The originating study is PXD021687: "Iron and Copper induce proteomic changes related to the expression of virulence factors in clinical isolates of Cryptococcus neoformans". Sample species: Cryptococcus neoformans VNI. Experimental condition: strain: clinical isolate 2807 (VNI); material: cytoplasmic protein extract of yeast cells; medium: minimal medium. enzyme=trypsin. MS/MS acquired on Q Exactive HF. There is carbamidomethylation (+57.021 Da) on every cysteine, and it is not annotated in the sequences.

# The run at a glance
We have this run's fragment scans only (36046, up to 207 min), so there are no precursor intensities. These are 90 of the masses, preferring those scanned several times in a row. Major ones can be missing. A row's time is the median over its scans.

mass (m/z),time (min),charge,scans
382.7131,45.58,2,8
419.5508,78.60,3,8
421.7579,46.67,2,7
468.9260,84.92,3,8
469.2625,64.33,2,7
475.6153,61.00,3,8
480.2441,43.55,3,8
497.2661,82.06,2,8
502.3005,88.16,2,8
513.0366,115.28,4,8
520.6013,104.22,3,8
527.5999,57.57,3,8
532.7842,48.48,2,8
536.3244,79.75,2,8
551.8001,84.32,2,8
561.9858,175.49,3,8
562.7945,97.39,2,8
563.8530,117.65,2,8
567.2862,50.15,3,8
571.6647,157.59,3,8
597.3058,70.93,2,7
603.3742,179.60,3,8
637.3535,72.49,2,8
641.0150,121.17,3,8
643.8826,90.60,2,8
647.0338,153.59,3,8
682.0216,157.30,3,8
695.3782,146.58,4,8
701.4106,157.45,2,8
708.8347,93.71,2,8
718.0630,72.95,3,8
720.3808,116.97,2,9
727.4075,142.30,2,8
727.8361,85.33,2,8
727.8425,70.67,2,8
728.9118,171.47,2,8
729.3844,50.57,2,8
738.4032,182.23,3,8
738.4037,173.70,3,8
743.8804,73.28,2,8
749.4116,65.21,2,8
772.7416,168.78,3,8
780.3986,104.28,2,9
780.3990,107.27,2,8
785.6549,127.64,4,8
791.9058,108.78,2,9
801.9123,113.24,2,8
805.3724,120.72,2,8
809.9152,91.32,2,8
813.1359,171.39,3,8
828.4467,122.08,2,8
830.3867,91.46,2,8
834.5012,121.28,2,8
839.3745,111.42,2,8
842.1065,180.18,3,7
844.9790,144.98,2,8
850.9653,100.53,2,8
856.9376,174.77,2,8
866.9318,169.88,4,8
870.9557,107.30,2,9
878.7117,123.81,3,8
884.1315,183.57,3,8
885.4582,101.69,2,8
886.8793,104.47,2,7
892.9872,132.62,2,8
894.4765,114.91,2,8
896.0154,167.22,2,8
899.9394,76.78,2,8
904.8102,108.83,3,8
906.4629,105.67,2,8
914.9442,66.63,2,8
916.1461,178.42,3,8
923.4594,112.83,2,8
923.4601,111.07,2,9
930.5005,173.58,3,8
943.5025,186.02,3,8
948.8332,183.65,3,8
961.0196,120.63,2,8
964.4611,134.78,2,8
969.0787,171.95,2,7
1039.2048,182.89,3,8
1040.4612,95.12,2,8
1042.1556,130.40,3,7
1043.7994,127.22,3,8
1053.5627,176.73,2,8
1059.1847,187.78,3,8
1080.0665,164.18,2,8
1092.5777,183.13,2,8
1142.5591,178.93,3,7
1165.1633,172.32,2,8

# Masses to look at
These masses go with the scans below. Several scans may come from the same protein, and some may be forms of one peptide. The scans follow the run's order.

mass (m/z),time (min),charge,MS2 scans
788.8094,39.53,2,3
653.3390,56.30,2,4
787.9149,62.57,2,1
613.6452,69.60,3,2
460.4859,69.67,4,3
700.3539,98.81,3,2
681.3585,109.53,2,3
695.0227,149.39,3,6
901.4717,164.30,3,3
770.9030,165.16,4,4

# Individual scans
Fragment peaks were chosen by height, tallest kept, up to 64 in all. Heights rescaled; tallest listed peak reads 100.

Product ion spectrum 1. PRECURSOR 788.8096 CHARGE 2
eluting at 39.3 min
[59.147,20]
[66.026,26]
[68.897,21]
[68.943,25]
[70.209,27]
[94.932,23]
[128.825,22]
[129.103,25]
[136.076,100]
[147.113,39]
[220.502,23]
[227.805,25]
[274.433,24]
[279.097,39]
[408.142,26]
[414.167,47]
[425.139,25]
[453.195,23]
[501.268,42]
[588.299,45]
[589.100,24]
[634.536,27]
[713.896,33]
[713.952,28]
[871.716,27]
Top candidate: YDYEECESGPAEK
Assignment confidence: 90%
Annotated peaks: 129.103 y1-H2O; 136.076 imm. Y; 147.113 y1; 279.097 b2; 408.142 int. DYE; 414.167 a3; 501.268 y5; 588.299 y6

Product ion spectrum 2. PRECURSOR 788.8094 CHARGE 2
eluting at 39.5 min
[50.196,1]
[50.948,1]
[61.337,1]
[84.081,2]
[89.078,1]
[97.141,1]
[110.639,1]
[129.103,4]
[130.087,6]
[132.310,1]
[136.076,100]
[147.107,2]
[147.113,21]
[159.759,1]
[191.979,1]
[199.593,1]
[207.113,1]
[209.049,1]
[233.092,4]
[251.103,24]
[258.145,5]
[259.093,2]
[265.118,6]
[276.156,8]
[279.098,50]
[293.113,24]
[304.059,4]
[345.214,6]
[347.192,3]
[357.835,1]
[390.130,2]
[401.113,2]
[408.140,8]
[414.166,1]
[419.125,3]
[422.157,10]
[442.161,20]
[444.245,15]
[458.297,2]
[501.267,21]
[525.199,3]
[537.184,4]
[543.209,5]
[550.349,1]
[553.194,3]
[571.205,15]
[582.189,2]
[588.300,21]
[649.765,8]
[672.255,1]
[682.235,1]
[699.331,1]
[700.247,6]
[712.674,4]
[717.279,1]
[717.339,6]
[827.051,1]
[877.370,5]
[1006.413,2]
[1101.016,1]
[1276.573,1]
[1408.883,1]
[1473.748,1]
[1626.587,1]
The same precursor as scan 1 and at about the same time. Recurring here: scan 1's b2, y1, y5 and y6.
Top candidate: YDYEECESGPAEK
Assignment confidence: 99%
Annotated peaks: 84.081 imm. K-NH3; 129.103 y1-H2O; 130.087 y1-NH3; 136.076 imm. Y; 147.113 y1; 251.103 a2; 258.145 y2-H2O; 259.093 int. EE; 265.118 int. YE-CO; 276.156 y2; 279.098 b2; 293.113 int. YE; 347.192 y3; 390.130 int. DYE-H2O; 401.113 int. EEC-H2O; 408.140 int. DYE; 414.166 a3; 419.125 int. EEC; 422.157 int. YEE; 442.161 b3; 444.245 y4; 501.267 y5; 537.184 int. DYEE; 543.209 a4; 553.194 b4-H2O; 571.205 b4; 582.189 int. YEEC; 588.300 y6; 649.765 y11^2+; 672.255 a5; 682.235 b5-H2O; 699.331 y7-H2O; 700.247 b5; 717.339 y7; 877.370 y8; 1006.413 y9

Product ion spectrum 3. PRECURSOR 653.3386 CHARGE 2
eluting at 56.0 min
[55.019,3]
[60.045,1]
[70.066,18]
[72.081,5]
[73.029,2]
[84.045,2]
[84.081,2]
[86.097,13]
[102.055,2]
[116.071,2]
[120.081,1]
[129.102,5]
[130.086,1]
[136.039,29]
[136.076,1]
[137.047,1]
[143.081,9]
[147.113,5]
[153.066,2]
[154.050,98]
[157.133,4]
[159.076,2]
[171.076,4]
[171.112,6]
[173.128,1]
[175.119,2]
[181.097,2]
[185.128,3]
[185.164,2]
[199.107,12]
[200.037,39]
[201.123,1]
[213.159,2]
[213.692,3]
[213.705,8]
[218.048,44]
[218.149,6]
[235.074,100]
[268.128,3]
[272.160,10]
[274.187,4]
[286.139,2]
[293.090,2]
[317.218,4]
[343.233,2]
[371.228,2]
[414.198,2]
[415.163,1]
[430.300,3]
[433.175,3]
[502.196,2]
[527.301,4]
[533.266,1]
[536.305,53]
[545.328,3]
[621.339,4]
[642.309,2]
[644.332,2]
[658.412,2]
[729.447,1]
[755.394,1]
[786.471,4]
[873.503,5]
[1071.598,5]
Top candidate: SM[Oxidation]PTSGAIDIVAK
Assignment confidence: 99%
Annotated peaks: 60.045 a1; 70.066 imm. P; 72.081 imm. V; 84.081 imm. K-NH3; 86.097 imm. L/I; 129.102 y1-H2O; 130.086 y1-NH3; 147.113 y1; 157.133 int. AI-CO; 171.076 b2-CH4SO; 171.112 int. VA; 181.097 int. PT-H2O; 185.128 int. AI; 185.164 int. IV-CO; 199.107 int. PT; 201.123 y2-NH3; 213.159 int. IV; 218.149 y2; 235.074 b2; 268.128 b3-CH4SO; 286.139 int. PTS; 317.218 y3; 414.198 int. PTSGA; 415.163 b4-H2O; 430.300 y4; 433.175 b4; 502.196 b5-H2O; 527.301 y11-H2O^2+; 536.305 y11^2+; 545.328 y5; 621.339 parent-CH4SO^2+; 644.332 parent-H2O^2+; 658.412 y6; 729.447 y7; 786.471 y8; 873.503 y9; 1071.598 y11

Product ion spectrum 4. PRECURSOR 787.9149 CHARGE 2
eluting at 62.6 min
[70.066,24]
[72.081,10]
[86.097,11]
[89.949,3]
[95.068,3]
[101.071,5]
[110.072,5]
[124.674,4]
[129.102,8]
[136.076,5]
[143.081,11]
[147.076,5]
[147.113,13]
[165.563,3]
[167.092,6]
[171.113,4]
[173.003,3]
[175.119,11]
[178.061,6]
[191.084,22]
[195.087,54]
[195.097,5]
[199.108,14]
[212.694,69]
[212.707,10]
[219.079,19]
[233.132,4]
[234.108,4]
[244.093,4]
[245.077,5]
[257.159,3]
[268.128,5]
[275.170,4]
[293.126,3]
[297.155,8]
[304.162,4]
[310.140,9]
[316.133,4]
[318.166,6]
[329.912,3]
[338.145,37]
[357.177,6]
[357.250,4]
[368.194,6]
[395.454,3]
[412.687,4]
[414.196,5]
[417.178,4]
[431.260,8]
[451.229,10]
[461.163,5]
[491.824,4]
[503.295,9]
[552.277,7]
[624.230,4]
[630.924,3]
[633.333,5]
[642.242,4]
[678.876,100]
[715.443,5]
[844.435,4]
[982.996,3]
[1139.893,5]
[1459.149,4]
Top candidate: SMPTSGAIDIVAKER
Assignment confidence: 99%
Annotated peaks: 70.066 imm. P; 72.081 imm. V; 86.097 imm. L/I; 175.119 y1; 191.084 a2; 219.079 b2; 304.162 y2; 316.133 b3; 357.177 int. GAID; 414.196 int. PTSGA; 417.178 b4; 503.295 y4; 678.876 y13^2+; 715.443 y6

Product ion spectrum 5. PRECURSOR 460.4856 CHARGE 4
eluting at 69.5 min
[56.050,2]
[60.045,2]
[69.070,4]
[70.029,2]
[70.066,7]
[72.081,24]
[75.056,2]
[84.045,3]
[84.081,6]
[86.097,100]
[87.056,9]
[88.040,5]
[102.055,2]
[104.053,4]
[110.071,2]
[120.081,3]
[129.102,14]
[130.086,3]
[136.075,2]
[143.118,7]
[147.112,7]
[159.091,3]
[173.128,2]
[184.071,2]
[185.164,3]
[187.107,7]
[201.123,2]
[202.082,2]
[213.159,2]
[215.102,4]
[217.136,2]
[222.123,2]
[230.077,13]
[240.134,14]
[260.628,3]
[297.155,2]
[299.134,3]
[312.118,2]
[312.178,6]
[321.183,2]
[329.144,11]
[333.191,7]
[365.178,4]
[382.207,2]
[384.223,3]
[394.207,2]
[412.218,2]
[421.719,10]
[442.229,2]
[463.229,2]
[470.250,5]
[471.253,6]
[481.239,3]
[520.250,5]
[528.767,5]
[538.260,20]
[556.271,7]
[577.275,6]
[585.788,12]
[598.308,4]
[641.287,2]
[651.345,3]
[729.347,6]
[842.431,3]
Top candidate: EKPGSGINDVLMQHWK
Assignment confidence: 99%
Annotated peaks: 60.045 imm. S; 70.066 imm. P; 72.081 imm. V; 84.045 imm. E-H2O; 84.081 imm. K-NH3; 86.097 imm. L/I; 87.056 imm. N; 88.040 imm. D; 102.055 a1; 104.053 imm. M; 110.071 imm. H; 129.102 y1-H2O; 130.086 y1-NH3; 147.112 y1; 159.091 imm. W; 184.071 int. GSG-H2O; 185.164 int. VL-CO; 187.107 int. DV-CO; 202.082 int. GSG; 213.159 int. VL; 215.102 int. DV; 230.077 int. ND; 240.134 b2-H2O; 299.134 int. PGSG; 329.144 int. NDV; 333.191 y2; 365.178 y5^2+; 384.223 a4; 394.207 b4-H2O; 412.218 b4; 421.719 y6^2+; 442.229 int. INDV; 470.250 y3; 471.253 y7^2+; 481.239 b5-H2O; 520.250 y8-NH3^2+; 528.767 y8^2+; 538.260 b6-H2O; 556.271 b6; 577.275 y9-NH3^2+; 585.788 y9^2+; 598.308 y4; 651.345 b7-H2O; 729.347 y5; 842.431 y6

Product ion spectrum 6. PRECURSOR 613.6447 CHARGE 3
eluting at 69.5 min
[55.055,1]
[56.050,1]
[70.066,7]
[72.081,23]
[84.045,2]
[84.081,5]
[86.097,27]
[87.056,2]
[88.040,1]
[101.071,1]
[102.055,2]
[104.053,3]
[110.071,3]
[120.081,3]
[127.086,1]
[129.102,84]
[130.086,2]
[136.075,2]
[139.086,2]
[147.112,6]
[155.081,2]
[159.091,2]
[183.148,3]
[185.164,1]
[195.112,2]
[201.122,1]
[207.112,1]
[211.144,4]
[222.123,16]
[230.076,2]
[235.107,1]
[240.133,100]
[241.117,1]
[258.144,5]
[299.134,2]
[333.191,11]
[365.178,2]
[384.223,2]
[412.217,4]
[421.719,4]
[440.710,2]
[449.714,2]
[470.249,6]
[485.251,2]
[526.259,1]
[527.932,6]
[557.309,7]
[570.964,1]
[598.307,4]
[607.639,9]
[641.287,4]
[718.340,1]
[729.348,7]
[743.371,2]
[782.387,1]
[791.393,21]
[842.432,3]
Same neutral mass as scan 5, in a different charge state and at about the same time. Recurring here: scan 5's y1, y2, y3, y4, y5, y5^2+, y6 and y6^2+.
Top candidate: EKPGSGINDVLMQHWK
Assignment confidence: 99%
Annotated peaks: 70.066 imm. P; 72.081 imm. V; 84.045 imm. E-H2O; 84.081 imm. K-NH3; 86.097 imm. L/I; 87.056 imm. N; 88.040 imm. D; 101.071 imm. Q; 102.055 a1; 104.053 imm. M; 110.071 imm. H; 127.086 int. PG-CO; 129.102 y1-H2O; 130.086 y1-NH3; 147.112 y1; 155.081 int. PG; 159.091 imm. W; 230.076 int. ND; 240.133 b2-H2O; 241.117 b2-NH3; 258.144 b2; 299.134 int. PGSG; 333.191 y2; 365.178 y5^2+; 384.223 a4; 412.217 b4; 421.719 y6^2+; 440.710 b9-H2O^2+; 449.714 b9^2+; 470.249 y3; 526.259 int. PGSGIN; 527.932 y14^3+; 598.307 y4; 607.639 parent-H2O^3+; 729.348 y5; 782.387 y14-H2O^2+; 791.393 y14^2+; 842.432 y6

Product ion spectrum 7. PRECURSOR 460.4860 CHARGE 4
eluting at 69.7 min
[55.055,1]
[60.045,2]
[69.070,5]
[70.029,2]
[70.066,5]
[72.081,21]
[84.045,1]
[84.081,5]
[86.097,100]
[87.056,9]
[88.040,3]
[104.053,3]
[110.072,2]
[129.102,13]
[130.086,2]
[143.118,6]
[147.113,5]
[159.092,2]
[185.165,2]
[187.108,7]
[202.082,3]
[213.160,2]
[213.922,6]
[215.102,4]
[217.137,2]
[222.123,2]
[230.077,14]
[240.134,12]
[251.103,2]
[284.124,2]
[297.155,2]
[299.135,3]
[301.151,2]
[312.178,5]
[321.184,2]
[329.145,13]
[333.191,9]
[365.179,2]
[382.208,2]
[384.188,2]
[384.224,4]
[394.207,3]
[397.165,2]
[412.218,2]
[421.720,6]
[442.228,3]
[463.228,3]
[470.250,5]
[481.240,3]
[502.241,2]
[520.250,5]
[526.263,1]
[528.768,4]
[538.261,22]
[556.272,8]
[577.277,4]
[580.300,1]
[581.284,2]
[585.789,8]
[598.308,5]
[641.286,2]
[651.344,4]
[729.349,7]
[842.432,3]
Same precursor as scan 5 and at about the same time. Shared peaks include that scan's y3, y4, y5, y5^2+, y6, y6^2+, y8^2+ and y9^2+.
Top candidate: EKPGSGINDVLMQHWK
Assignment confidence: 99%
Annotated peaks: 60.045 imm. S; 70.066 imm. P; 72.081 imm. V; 84.045 imm. E-H2O; 84.081 imm. K-NH3; 86.097 imm. L/I; 87.056 imm. N; 88.040 imm. D; 104.053 imm. M; 110.072 imm. H; 129.102 y1-H2O; 130.086 y1-NH3; 147.113 y1; 159.092 imm. W; 185.165 int. VL-CO; 187.108 int. DV-CO; 202.082 int. GSG; 213.160 int. VL; 215.102 int. DV; 230.077 int. ND; 240.134 b2-H2O; 299.135 int. PGSG; 329.145 int. NDV; 333.191 y2; 365.179 y5^2+; 384.224 a4; 394.207 b4-H2O; 397.165 int. MQH; 412.218 b4; 421.720 y6^2+; 442.228 int. INDV; 470.250 y3; 481.240 b5-H2O; 520.250 y8-NH3^2+; 526.263 int. PGSGIN; 528.768 y8^2+; 538.261 b6-H2O; 556.272 b6; 577.277 y9-NH3^2+; 580.300 y4-H2O; 581.284 y4-NH3; 585.789 y9^2+; 598.308 y4; 651.344 b7-H2O; 729.349 y5; 842.432 y6

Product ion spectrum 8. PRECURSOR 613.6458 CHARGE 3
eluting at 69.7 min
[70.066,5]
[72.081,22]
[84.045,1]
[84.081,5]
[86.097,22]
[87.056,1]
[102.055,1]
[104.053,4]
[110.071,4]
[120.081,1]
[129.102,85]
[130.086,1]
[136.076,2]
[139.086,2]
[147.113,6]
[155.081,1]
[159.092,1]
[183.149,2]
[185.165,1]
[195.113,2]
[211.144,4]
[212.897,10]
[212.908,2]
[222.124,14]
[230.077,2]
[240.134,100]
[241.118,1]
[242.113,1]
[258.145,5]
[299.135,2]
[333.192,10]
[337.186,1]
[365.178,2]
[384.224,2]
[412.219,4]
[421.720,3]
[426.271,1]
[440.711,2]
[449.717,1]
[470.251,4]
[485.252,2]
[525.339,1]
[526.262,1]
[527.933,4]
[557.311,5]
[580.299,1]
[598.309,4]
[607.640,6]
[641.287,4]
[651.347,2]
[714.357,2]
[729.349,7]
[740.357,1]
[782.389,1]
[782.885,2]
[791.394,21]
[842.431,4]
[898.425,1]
The same neutral mass as scan 7, in a different charge state and at about the same time. Shared peaks include scan 7's y1, y2, y3, y4, y5, y5^2+, y6 and y6^2+.
Top candidate: EKPGSGINDVLMQHWK
Assignment confidence: 99%
Annotated peaks: 70.066 imm. P; 72.081 imm. V; 84.045 imm. E-H2O; 84.081 imm. K-NH3; 86.097 imm. L/I; 87.056 imm. N; 102.055 a1; 104.053 imm. M; 110.071 imm. H; 129.102 y1-H2O; 130.086 y1-NH3; 147.113 y1; 155.081 int. PG; 159.092 imm. W; 230.077 int. ND; 240.134 b2-H2O; 241.118 b2-NH3; 242.113 int. PGS; 258.145 b2; 299.135 int. PGSG; 333.192 y2; 337.186 b3-H2O; 365.178 y5^2+; 384.224 a4; 412.219 b4; 421.720 y6^2+; 440.711 b9-H2O^2+; 449.717 b9^2+; 470.251 y3; 526.262 int. PGSGIN; 527.933 y14^3+; 580.299 y4-H2O; 598.309 y4; 607.640 parent-H2O^3+; 651.347 b7-H2O; 714.357 y12^2+; 729.349 y5; 782.389 y14-H2O^2+; 782.885 y14-NH3^2+; 791.394 y14^2+; 842.431 y6; 898.425 b9

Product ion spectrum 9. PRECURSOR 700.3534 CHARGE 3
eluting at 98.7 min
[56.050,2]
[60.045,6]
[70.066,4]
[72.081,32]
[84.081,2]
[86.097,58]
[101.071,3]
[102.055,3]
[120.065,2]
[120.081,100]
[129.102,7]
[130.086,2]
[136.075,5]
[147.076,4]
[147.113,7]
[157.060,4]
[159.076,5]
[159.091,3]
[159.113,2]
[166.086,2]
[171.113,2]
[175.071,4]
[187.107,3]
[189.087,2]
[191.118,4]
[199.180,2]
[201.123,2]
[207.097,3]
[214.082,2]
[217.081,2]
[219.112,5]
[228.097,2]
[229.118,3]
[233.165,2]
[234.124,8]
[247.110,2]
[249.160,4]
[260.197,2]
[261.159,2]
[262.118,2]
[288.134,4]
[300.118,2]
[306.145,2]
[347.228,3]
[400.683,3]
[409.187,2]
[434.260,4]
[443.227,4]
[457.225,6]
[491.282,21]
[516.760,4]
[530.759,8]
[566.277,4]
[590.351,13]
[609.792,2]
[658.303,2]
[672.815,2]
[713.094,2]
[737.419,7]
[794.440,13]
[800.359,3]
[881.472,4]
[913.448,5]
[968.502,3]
Top candidate: VM[Oxidation]SHLSELFASSGFVGSSLK
Assignment confidence: 99%
Annotated peaks: 60.045 imm. S; 72.081 imm. V; 84.081 imm. K-NH3; 86.097 imm. L/I; 102.055 imm. E; 120.081 imm. F; 129.102 y1-H2O; 130.086 y1-NH3; 147.076 int. SS-CO; 147.113 y1; 157.060 int. SS-H2O; 159.076 int. AS; 175.071 int. SS; 189.087 int. SE-CO; 191.118 int. FA-CO; 201.123 int. LS; 217.081 int. SE; 219.112 int. FA; 233.165 int. LF-CO; 247.110 b2; 260.197 y2; 261.159 int. LF; 306.145 a3; 347.228 y3; 400.683 b7^2+; 434.260 y4; 457.225 b8^2+; 491.282 y5; 530.759 b9^2+; 566.277 b10^2+; 590.351 y6; 609.792 b11^2+; 672.815 b13-H2O^2+; 737.419 y7; 794.440 y8; 800.359 b7; 881.472 y9; 913.448 b8; 968.502 y10

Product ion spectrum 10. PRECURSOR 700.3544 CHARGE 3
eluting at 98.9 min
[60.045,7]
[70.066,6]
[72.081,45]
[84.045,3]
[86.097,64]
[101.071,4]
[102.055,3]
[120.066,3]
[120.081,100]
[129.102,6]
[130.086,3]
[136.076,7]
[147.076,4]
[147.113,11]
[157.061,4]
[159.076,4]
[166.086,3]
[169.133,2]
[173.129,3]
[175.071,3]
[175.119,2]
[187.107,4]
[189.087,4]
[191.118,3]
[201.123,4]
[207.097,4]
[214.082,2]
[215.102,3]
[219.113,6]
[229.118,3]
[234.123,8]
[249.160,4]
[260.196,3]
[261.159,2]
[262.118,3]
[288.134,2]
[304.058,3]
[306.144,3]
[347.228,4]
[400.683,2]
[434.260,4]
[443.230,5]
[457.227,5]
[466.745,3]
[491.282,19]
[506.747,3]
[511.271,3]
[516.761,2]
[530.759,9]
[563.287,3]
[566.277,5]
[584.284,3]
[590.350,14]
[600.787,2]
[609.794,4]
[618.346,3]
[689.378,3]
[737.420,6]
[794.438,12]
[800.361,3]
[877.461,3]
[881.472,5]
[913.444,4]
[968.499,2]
Same precursor as scan 9 and at about the same time. Shared peaks include scan 9's y3, y4, y5, y6, y7, y8, y9 and y10.
Top candidate: VM[Oxidation]SHLSELFASSGFVGSSLK
Assignment confidence: 99%
Annotated peaks: 60.045 imm. S; 72.081 imm. V; 84.045 imm. E-H2O; 86.097 imm. L/I; 102.055 imm. E; 120.081 imm. F; 129.102 y1-H2O; 130.086 y1-NH3; 147.076 int. SS-CO; 147.113 y1; 157.061 int. SS-H2O; 159.076 int. AS; 173.129 int. LS-CO; 175.071 int. SS; 201.123 int. LS; 219.113 a2; 260.196 y2; 261.159 int. LF; 306.144 a3; 347.228 y3; 400.683 b7^2+; 434.260 y4; 457.227 b8^2+; 491.282 y5; 511.271 y11-H2O^2+; 530.759 b9^2+; 566.277 b10^2+; 584.284 b5; 590.350 y6; 600.787 b11-H2O^2+; 609.794 b11^2+; 737.420 y7; 794.438 y8; 800.361 b7; 881.472 y9; 913.444 b8; 968.499 y10

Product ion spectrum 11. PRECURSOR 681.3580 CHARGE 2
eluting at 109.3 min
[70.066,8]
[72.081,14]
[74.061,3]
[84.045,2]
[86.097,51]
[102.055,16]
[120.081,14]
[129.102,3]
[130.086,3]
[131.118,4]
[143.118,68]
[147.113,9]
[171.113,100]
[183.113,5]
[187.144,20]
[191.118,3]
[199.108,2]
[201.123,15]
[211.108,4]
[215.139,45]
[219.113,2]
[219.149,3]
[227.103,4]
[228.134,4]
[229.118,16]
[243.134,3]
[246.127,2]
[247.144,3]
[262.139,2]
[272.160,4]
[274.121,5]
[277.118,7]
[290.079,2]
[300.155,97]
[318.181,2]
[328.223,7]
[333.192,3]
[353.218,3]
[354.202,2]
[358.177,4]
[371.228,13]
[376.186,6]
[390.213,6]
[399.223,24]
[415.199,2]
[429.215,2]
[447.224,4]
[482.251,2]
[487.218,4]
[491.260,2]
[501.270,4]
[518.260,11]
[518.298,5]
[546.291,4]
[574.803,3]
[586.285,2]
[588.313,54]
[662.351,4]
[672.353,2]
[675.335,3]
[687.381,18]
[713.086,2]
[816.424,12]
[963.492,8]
Top candidate: GLEVFEVPTGWK
Assignment confidence: 99%
Annotated peaks: 70.066 imm. P; 72.081 imm. V; 74.061 imm. T; 84.045 imm. E-H2O; 86.097 imm. L/I; 102.055 imm. E; 120.081 imm. F; 129.102 y1-H2O; 130.086 y1-NH3; 143.118 a2; 147.113 y1; 171.113 b2; 199.108 int. PT; 201.123 int. EV-CO; 211.108 int. EV-H2O; 215.139 int. LE-CO; 219.149 int. VF-CO; 229.118 int. EV; 243.134 int. LE; 247.144 int. VF; 272.160 a3; 277.118 int. FE; 300.155 b3; 333.192 y2; 358.177 int. EVF-H2O; 371.228 a4; 376.186 int. EVF; 390.213 y3; 399.223 b4; 482.251 y8^2+; 491.260 y4; 518.298 a5; 546.291 b5; 588.313 y5; 672.353 parent-H2O^2+; 675.335 b6; 687.381 y6; 816.424 y7; 963.492 y8

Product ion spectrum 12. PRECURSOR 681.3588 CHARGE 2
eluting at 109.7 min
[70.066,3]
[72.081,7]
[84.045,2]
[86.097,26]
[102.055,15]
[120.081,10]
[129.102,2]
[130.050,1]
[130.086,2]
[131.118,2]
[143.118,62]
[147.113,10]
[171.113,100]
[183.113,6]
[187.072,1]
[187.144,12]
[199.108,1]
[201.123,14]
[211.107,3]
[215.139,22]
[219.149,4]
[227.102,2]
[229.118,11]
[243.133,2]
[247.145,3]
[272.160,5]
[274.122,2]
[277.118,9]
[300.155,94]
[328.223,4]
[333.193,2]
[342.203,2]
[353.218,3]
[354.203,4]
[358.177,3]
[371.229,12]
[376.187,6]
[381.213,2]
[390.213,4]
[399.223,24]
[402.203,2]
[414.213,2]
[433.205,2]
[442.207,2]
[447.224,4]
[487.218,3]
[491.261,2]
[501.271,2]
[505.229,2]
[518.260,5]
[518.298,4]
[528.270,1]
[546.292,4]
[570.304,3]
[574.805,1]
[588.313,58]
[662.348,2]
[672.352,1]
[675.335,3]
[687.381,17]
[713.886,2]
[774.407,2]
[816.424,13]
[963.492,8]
The same precursor as scan 11 and at about the same time. Shared peaks include that scan's y1, y2, y3, y4, y5, y6, y7 and y8.
Top candidate: GLEVFEVPTGWK
Assignment confidence: 99%
Annotated peaks: 70.066 imm. P; 72.081 imm. V; 84.045 imm. E-H2O; 86.097 imm. L/I; 102.055 imm. E; 120.081 imm. F; 129.102 y1-H2O; 130.086 y1-NH3; 143.118 a2; 147.113 y1; 171.113 b2; 199.108 int. PT; 201.123 int. EV-CO; 211.107 int. EV-H2O; 215.139 int. LE-CO; 219.149 int. VF-CO; 229.118 int. EV; 243.133 int. LE; 247.145 int. VF; 272.160 a3; 277.118 int. FE; 300.155 b3; 333.193 y2; 342.203 int. LEV; 358.177 int. EVF-H2O; 371.229 a4; 376.187 int. EVF; 381.213 b4-H2O; 390.213 y3; 399.223 b4; 442.207 int. PTGW; 491.261 y4; 505.229 int. EVFE; 518.298 a5; 546.292 b5; 570.304 y5-H2O; 588.313 y5; 672.352 parent-H2O^2+; 675.335 b6; 687.381 y6; 774.407 b7; 816.424 y7; 963.492 y8

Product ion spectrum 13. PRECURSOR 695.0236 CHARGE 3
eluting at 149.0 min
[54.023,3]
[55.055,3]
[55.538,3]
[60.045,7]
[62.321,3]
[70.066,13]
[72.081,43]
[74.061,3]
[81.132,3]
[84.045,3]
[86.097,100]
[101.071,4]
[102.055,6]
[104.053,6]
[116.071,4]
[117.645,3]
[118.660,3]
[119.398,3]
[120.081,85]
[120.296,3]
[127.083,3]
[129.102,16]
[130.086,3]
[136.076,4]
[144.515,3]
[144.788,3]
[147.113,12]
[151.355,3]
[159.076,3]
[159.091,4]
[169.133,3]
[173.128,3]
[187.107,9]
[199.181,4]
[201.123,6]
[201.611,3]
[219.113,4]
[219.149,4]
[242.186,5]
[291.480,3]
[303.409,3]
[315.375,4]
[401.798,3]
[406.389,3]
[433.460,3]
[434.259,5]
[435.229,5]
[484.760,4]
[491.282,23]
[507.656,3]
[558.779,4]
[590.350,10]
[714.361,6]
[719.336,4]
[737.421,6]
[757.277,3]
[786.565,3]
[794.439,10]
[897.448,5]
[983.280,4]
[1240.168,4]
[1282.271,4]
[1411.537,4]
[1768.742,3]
Compared with scan 9, the neutral mass is about 15.99 Da lighter. The peaks in common include that scan's y1, y4, y5, y6, y7 and y8. Moved by the same mass: scan 9's b8 to 897.448.
Top candidate: VMSHLSELFASSGFVGSSLK
Assignment confidence: 90%
Annotated peaks: 60.045 imm. S; 72.081 imm. V; 74.061 y1^2+; 84.045 imm. E-H2O; 86.097 imm. L/I; 102.055 imm. E; 104.053 imm. M; 120.081 imm. F; 129.102 y1-H2O; 130.086 y1-NH3; 147.113 y1; 159.076 int. AS; 173.128 int. LS-CO; 201.123 int. LS; 219.113 int. FA; 242.186 y2-H2O; 434.259 y4; 484.760 y10^2+; 491.282 y5; 590.350 y6; 737.421 y7; 794.439 y8; 897.448 b8

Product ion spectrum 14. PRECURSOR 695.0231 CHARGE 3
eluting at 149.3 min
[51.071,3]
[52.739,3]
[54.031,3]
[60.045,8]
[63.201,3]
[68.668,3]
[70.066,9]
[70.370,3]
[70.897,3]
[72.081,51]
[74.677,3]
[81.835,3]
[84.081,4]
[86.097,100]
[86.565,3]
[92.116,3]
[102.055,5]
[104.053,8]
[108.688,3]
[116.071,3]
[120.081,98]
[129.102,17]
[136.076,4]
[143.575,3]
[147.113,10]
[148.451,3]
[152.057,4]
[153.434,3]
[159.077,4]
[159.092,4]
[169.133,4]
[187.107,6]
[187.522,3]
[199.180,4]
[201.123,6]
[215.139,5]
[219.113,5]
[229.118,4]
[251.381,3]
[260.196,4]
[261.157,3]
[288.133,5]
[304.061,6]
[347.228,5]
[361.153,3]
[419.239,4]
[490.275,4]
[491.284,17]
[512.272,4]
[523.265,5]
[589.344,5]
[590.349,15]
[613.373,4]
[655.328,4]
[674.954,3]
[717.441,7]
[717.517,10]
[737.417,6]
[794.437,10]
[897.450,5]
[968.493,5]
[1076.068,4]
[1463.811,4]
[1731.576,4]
The same precursor as scan 13 and at about the same time. Shared peaks include that scan's b8, y1, y5, y6, y7 and y8.
Top candidate: VMSHLSELFASSGFVGSSLK
Assignment confidence: 99%
Annotated peaks: 60.045 imm. S; 72.081 imm. V; 84.081 imm. K-NH3; 86.097 imm. L/I; 102.055 imm. E; 104.053 imm. M; 120.081 imm. F; 129.102 y1-H2O; 147.113 y1; 159.077 int. AS; 201.123 int. LS; 219.113 int. FA; 260.196 y2; 261.157 int. LF; 347.228 y3; 491.284 y5; 590.349 y6; 655.328 b6; 737.417 y7; 794.437 y8; 897.450 b8; 968.493 y10

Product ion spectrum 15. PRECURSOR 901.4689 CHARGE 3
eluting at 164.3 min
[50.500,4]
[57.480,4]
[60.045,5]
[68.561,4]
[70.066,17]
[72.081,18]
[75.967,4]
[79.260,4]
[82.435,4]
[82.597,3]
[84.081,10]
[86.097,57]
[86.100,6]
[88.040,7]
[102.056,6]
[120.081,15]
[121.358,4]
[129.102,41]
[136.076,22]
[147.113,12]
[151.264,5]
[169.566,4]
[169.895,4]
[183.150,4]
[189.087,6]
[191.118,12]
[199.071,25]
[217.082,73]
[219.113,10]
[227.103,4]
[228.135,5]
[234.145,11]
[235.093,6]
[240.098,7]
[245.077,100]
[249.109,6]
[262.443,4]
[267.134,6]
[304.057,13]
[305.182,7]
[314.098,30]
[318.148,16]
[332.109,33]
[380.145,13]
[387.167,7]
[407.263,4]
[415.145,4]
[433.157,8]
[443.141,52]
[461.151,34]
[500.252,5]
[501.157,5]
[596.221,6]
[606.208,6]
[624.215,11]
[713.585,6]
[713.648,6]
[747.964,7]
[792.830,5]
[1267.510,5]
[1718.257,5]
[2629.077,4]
Top candidate: DESEYGNDAQVGLKPLIEVALNISK
Assignment confidence: 90%
Annotated peaks: 60.045 imm. S; 70.066 imm. P; 72.081 imm. V; 84.081 imm. K-NH3; 86.097 imm. L/I; 88.040 a1; 102.056 imm. E; 129.102 y1-H2O; 136.076 imm. Y; 147.113 y1; 217.082 a2; 228.135 int. QV; 234.145 y2; 245.077 b2; 314.098 b3-H2O; 332.109 b3; 380.145 int. SEY; 433.157 a4; 443.141 b4-H2O; 461.151 b4; 596.221 a5; 606.208 b5-H2O; 624.215 b5; 747.964 y14^2+

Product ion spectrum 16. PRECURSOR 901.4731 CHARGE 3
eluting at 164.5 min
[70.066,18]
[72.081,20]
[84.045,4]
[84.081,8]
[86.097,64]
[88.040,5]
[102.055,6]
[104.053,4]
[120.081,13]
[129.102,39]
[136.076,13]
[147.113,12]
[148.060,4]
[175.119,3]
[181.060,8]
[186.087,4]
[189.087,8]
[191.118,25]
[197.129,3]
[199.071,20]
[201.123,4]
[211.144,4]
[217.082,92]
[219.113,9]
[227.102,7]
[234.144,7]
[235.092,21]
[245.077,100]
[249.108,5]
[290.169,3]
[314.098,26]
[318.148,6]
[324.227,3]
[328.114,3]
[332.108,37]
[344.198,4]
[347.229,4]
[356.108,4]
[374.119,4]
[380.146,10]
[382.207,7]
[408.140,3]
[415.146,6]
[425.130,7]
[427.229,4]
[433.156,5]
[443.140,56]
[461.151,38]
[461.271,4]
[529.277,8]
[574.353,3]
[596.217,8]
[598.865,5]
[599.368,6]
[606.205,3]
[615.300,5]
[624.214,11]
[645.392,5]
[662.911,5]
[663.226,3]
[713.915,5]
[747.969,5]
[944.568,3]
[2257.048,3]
The same precursor as scan 15 and at about the same time. Recurring here: that scan's b2, b3, b4, b5, y1, y2 and y14^2+.
Top candidate: DESEYGNDAQVGLKPLIEVALNISK
Assignment confidence: 90%
Annotated peaks: 70.066 imm. P; 72.081 imm. V; 84.045 imm. E-H2O; 84.081 imm. K-NH3; 86.097 imm. L/I; 88.040 a1; 102.055 imm. E; 129.102 y1-H2O; 136.076 imm. Y; 147.113 y1; 201.123 int. IS; 211.144 int. PL; 217.082 a2; 234.144 y2; 245.077 b2; 314.098 b3-H2O; 324.227 int. PLI; 332.108 b3; 347.229 y3; 380.146 int. SEY; 433.156 a4; 443.140 b4-H2O; 461.151 b4; 461.271 y4; 574.353 y5; 596.217 a5; 598.865 y11^2+; 599.368 y11^2+ isotope; 606.205 b5-H2O; 624.214 b5; 645.392 y6; 662.911 y12^2+; 663.226 b6-H2O; 747.969 y14^2+

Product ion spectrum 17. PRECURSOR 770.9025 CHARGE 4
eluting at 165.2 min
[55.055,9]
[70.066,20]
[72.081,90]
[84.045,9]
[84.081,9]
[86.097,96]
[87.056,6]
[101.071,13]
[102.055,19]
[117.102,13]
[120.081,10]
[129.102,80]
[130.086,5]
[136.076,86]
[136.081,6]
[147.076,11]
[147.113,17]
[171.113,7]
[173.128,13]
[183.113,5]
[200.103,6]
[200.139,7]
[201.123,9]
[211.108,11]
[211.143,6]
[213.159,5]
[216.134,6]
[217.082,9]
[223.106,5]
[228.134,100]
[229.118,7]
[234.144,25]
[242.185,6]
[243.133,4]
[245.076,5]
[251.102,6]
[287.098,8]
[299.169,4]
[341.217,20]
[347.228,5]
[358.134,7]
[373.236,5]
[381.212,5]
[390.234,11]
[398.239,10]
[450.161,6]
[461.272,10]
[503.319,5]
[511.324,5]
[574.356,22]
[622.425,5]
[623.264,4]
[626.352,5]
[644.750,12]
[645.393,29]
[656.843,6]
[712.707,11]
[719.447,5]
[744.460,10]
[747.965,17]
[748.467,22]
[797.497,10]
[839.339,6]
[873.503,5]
Against scan 16, the neutral mass is about 378.18 Da heavier. Recurring here: scan 16's y1, y2, y3, y4, y5, y6 and y14^2+. Shifted by that mass: that scan's b2 to 623.264 (b5 here), b4 to 839.339 (b7 here).
Top candidate: YSKDESEYGNDAQVGLKPLIEVALNISK
Assignment confidence: 99%
Annotated peaks: 70.066 imm. P; 72.081 imm. V; 84.045 imm. E-H2O; 84.081 imm. K-NH3; 86.097 imm. L/I; 87.056 imm. N; 101.071 imm. Q; 102.055 imm. E; 129.102 y1-H2O; 130.086 y1-NH3; 136.076 imm. Y; 147.113 y1; 171.113 int. GL; 173.128 int. IS-CO; 183.113 int. IS-H2O; 200.103 int. AQ; 200.139 int. QV-CO; 201.123 int. IS; 211.108 int. EV-H2O; 211.143 int. PL; 216.134 y2-H2O; 217.082 int. ES; 223.106 a2; 228.134 int. QV; 229.118 int. EV; 234.144 y2; 242.185 int. LK; 243.133 int. IE; 245.076 int. DE; 251.102 b2; 287.098 int. GND; 299.169 int. AQV; 341.217 int. LNI; 347.228 y3; 358.134 int. GNDA; 398.239 int. QVGL; 450.161 int. YGND; 461.272 y4; 574.356 y5; 623.264 b5; 644.750 b11^2+; 645.393 y6; 719.447 y13^2+; 744.460 y7; 747.965 y14^2+; 748.467 y14^2+ isotope; 797.497 y15^2+; 839.339 b7; 873.503 y8

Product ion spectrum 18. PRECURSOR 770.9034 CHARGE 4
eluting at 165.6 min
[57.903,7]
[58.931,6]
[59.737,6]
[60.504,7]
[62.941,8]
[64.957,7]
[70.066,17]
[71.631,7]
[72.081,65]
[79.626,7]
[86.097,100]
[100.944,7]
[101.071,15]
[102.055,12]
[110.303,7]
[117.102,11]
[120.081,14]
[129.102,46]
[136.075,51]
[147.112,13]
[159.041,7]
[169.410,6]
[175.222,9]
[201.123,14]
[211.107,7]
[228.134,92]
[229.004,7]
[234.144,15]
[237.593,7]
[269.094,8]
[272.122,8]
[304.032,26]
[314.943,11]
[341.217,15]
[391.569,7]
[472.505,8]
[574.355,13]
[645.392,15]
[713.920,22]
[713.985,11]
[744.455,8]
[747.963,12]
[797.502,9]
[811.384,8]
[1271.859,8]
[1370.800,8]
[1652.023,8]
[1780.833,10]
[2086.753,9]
The same precursor as scan 17 and at about the same time. The peaks in common include that scan's y1, y2, y5, y6, y7, y14^2+ and y15^2+.
Top candidate: YSKDESEYGNDAQVGLKPLIEVALNISK
Assignment confidence: 90%
Annotated peaks: 70.066 imm. P; 72.081 imm. V; 86.097 imm. L/I; 101.071 imm. Q; 102.055 imm. E; 129.102 y1-H2O; 136.075 imm. Y; 147.112 y1; 234.144 y2; 341.217 int. LNI; 574.355 y5; 645.392 y6; 744.455 y7; 747.963 y14^2+; 797.502 y15^2+

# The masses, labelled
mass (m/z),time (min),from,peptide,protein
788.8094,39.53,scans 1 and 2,YDYEECESGPAEK,"phosphoglucomutase (alpha-D-glucose-1,6-bisphosphate-dependent) (J9W313)"
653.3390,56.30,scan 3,SM[Oxidation]PTSGAIDIVAK,"phosphoglucomutase (alpha-D-glucose-1,6-bisphosphate-dependent) (J9W313)"
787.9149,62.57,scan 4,SMPTSGAIDIVAKER,"phosphoglucomutase (alpha-D-glucose-1,6-bisphosphate-dependent) (J9W313)"
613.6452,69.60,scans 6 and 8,EKPGSGINDVLMQHWK,"phosphoglucomutase (alpha-D-glucose-1,6-bisphosphate-dependent) (J9W313)"
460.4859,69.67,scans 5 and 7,EKPGSGINDVLMQHWK,"phosphoglucomutase (alpha-D-glucose-1,6-bisphosphate-dependent) (J9W313)"
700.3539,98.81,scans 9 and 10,VM[Oxidation]SHLSELFASSGFVGSSLK,"phosphoglucomutase (alpha-D-glucose-1,6-bisphosphate-dependent) (J9W313)"
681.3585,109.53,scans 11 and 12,GLEVFEVPTGWK,"phosphoglucomutase (alpha-D-glucose-1,6-bisphosphate-dependent) (J9W313)"
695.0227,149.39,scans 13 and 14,VMSHLSELFASSGFVGSSLK,"phosphoglucomutase (alpha-D-glucose-1,6-bisphosphate-dependent) (J9W313)"
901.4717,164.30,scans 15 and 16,DESEYGNDAQVGLKPLIEVALNISK,"phosphoglucomutase (alpha-D-glucose-1,6-bisphosphate-dependent) (J9W313)"
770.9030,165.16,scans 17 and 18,YSKDESEYGNDAQVGLKPLIEVALNISK,"phosphoglucomutase (alpha-D-glucose-1,6-bisphosphate-dependent) (J9W313)"

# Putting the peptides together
- Scans 1, 2, 3, 4, 5, 6, 7, 8, 9, 10, 11, 12, 13, 14, 15, 16, 17 and 18: 8 peptides of phosphoglucomutase (alpha-D-glucose-1,6-bisphosphate-dependent) (CNAG_06313, J9W313). These scans cover residues 326-352, 400-415, 425-457 and 520-547 of its 561 residues.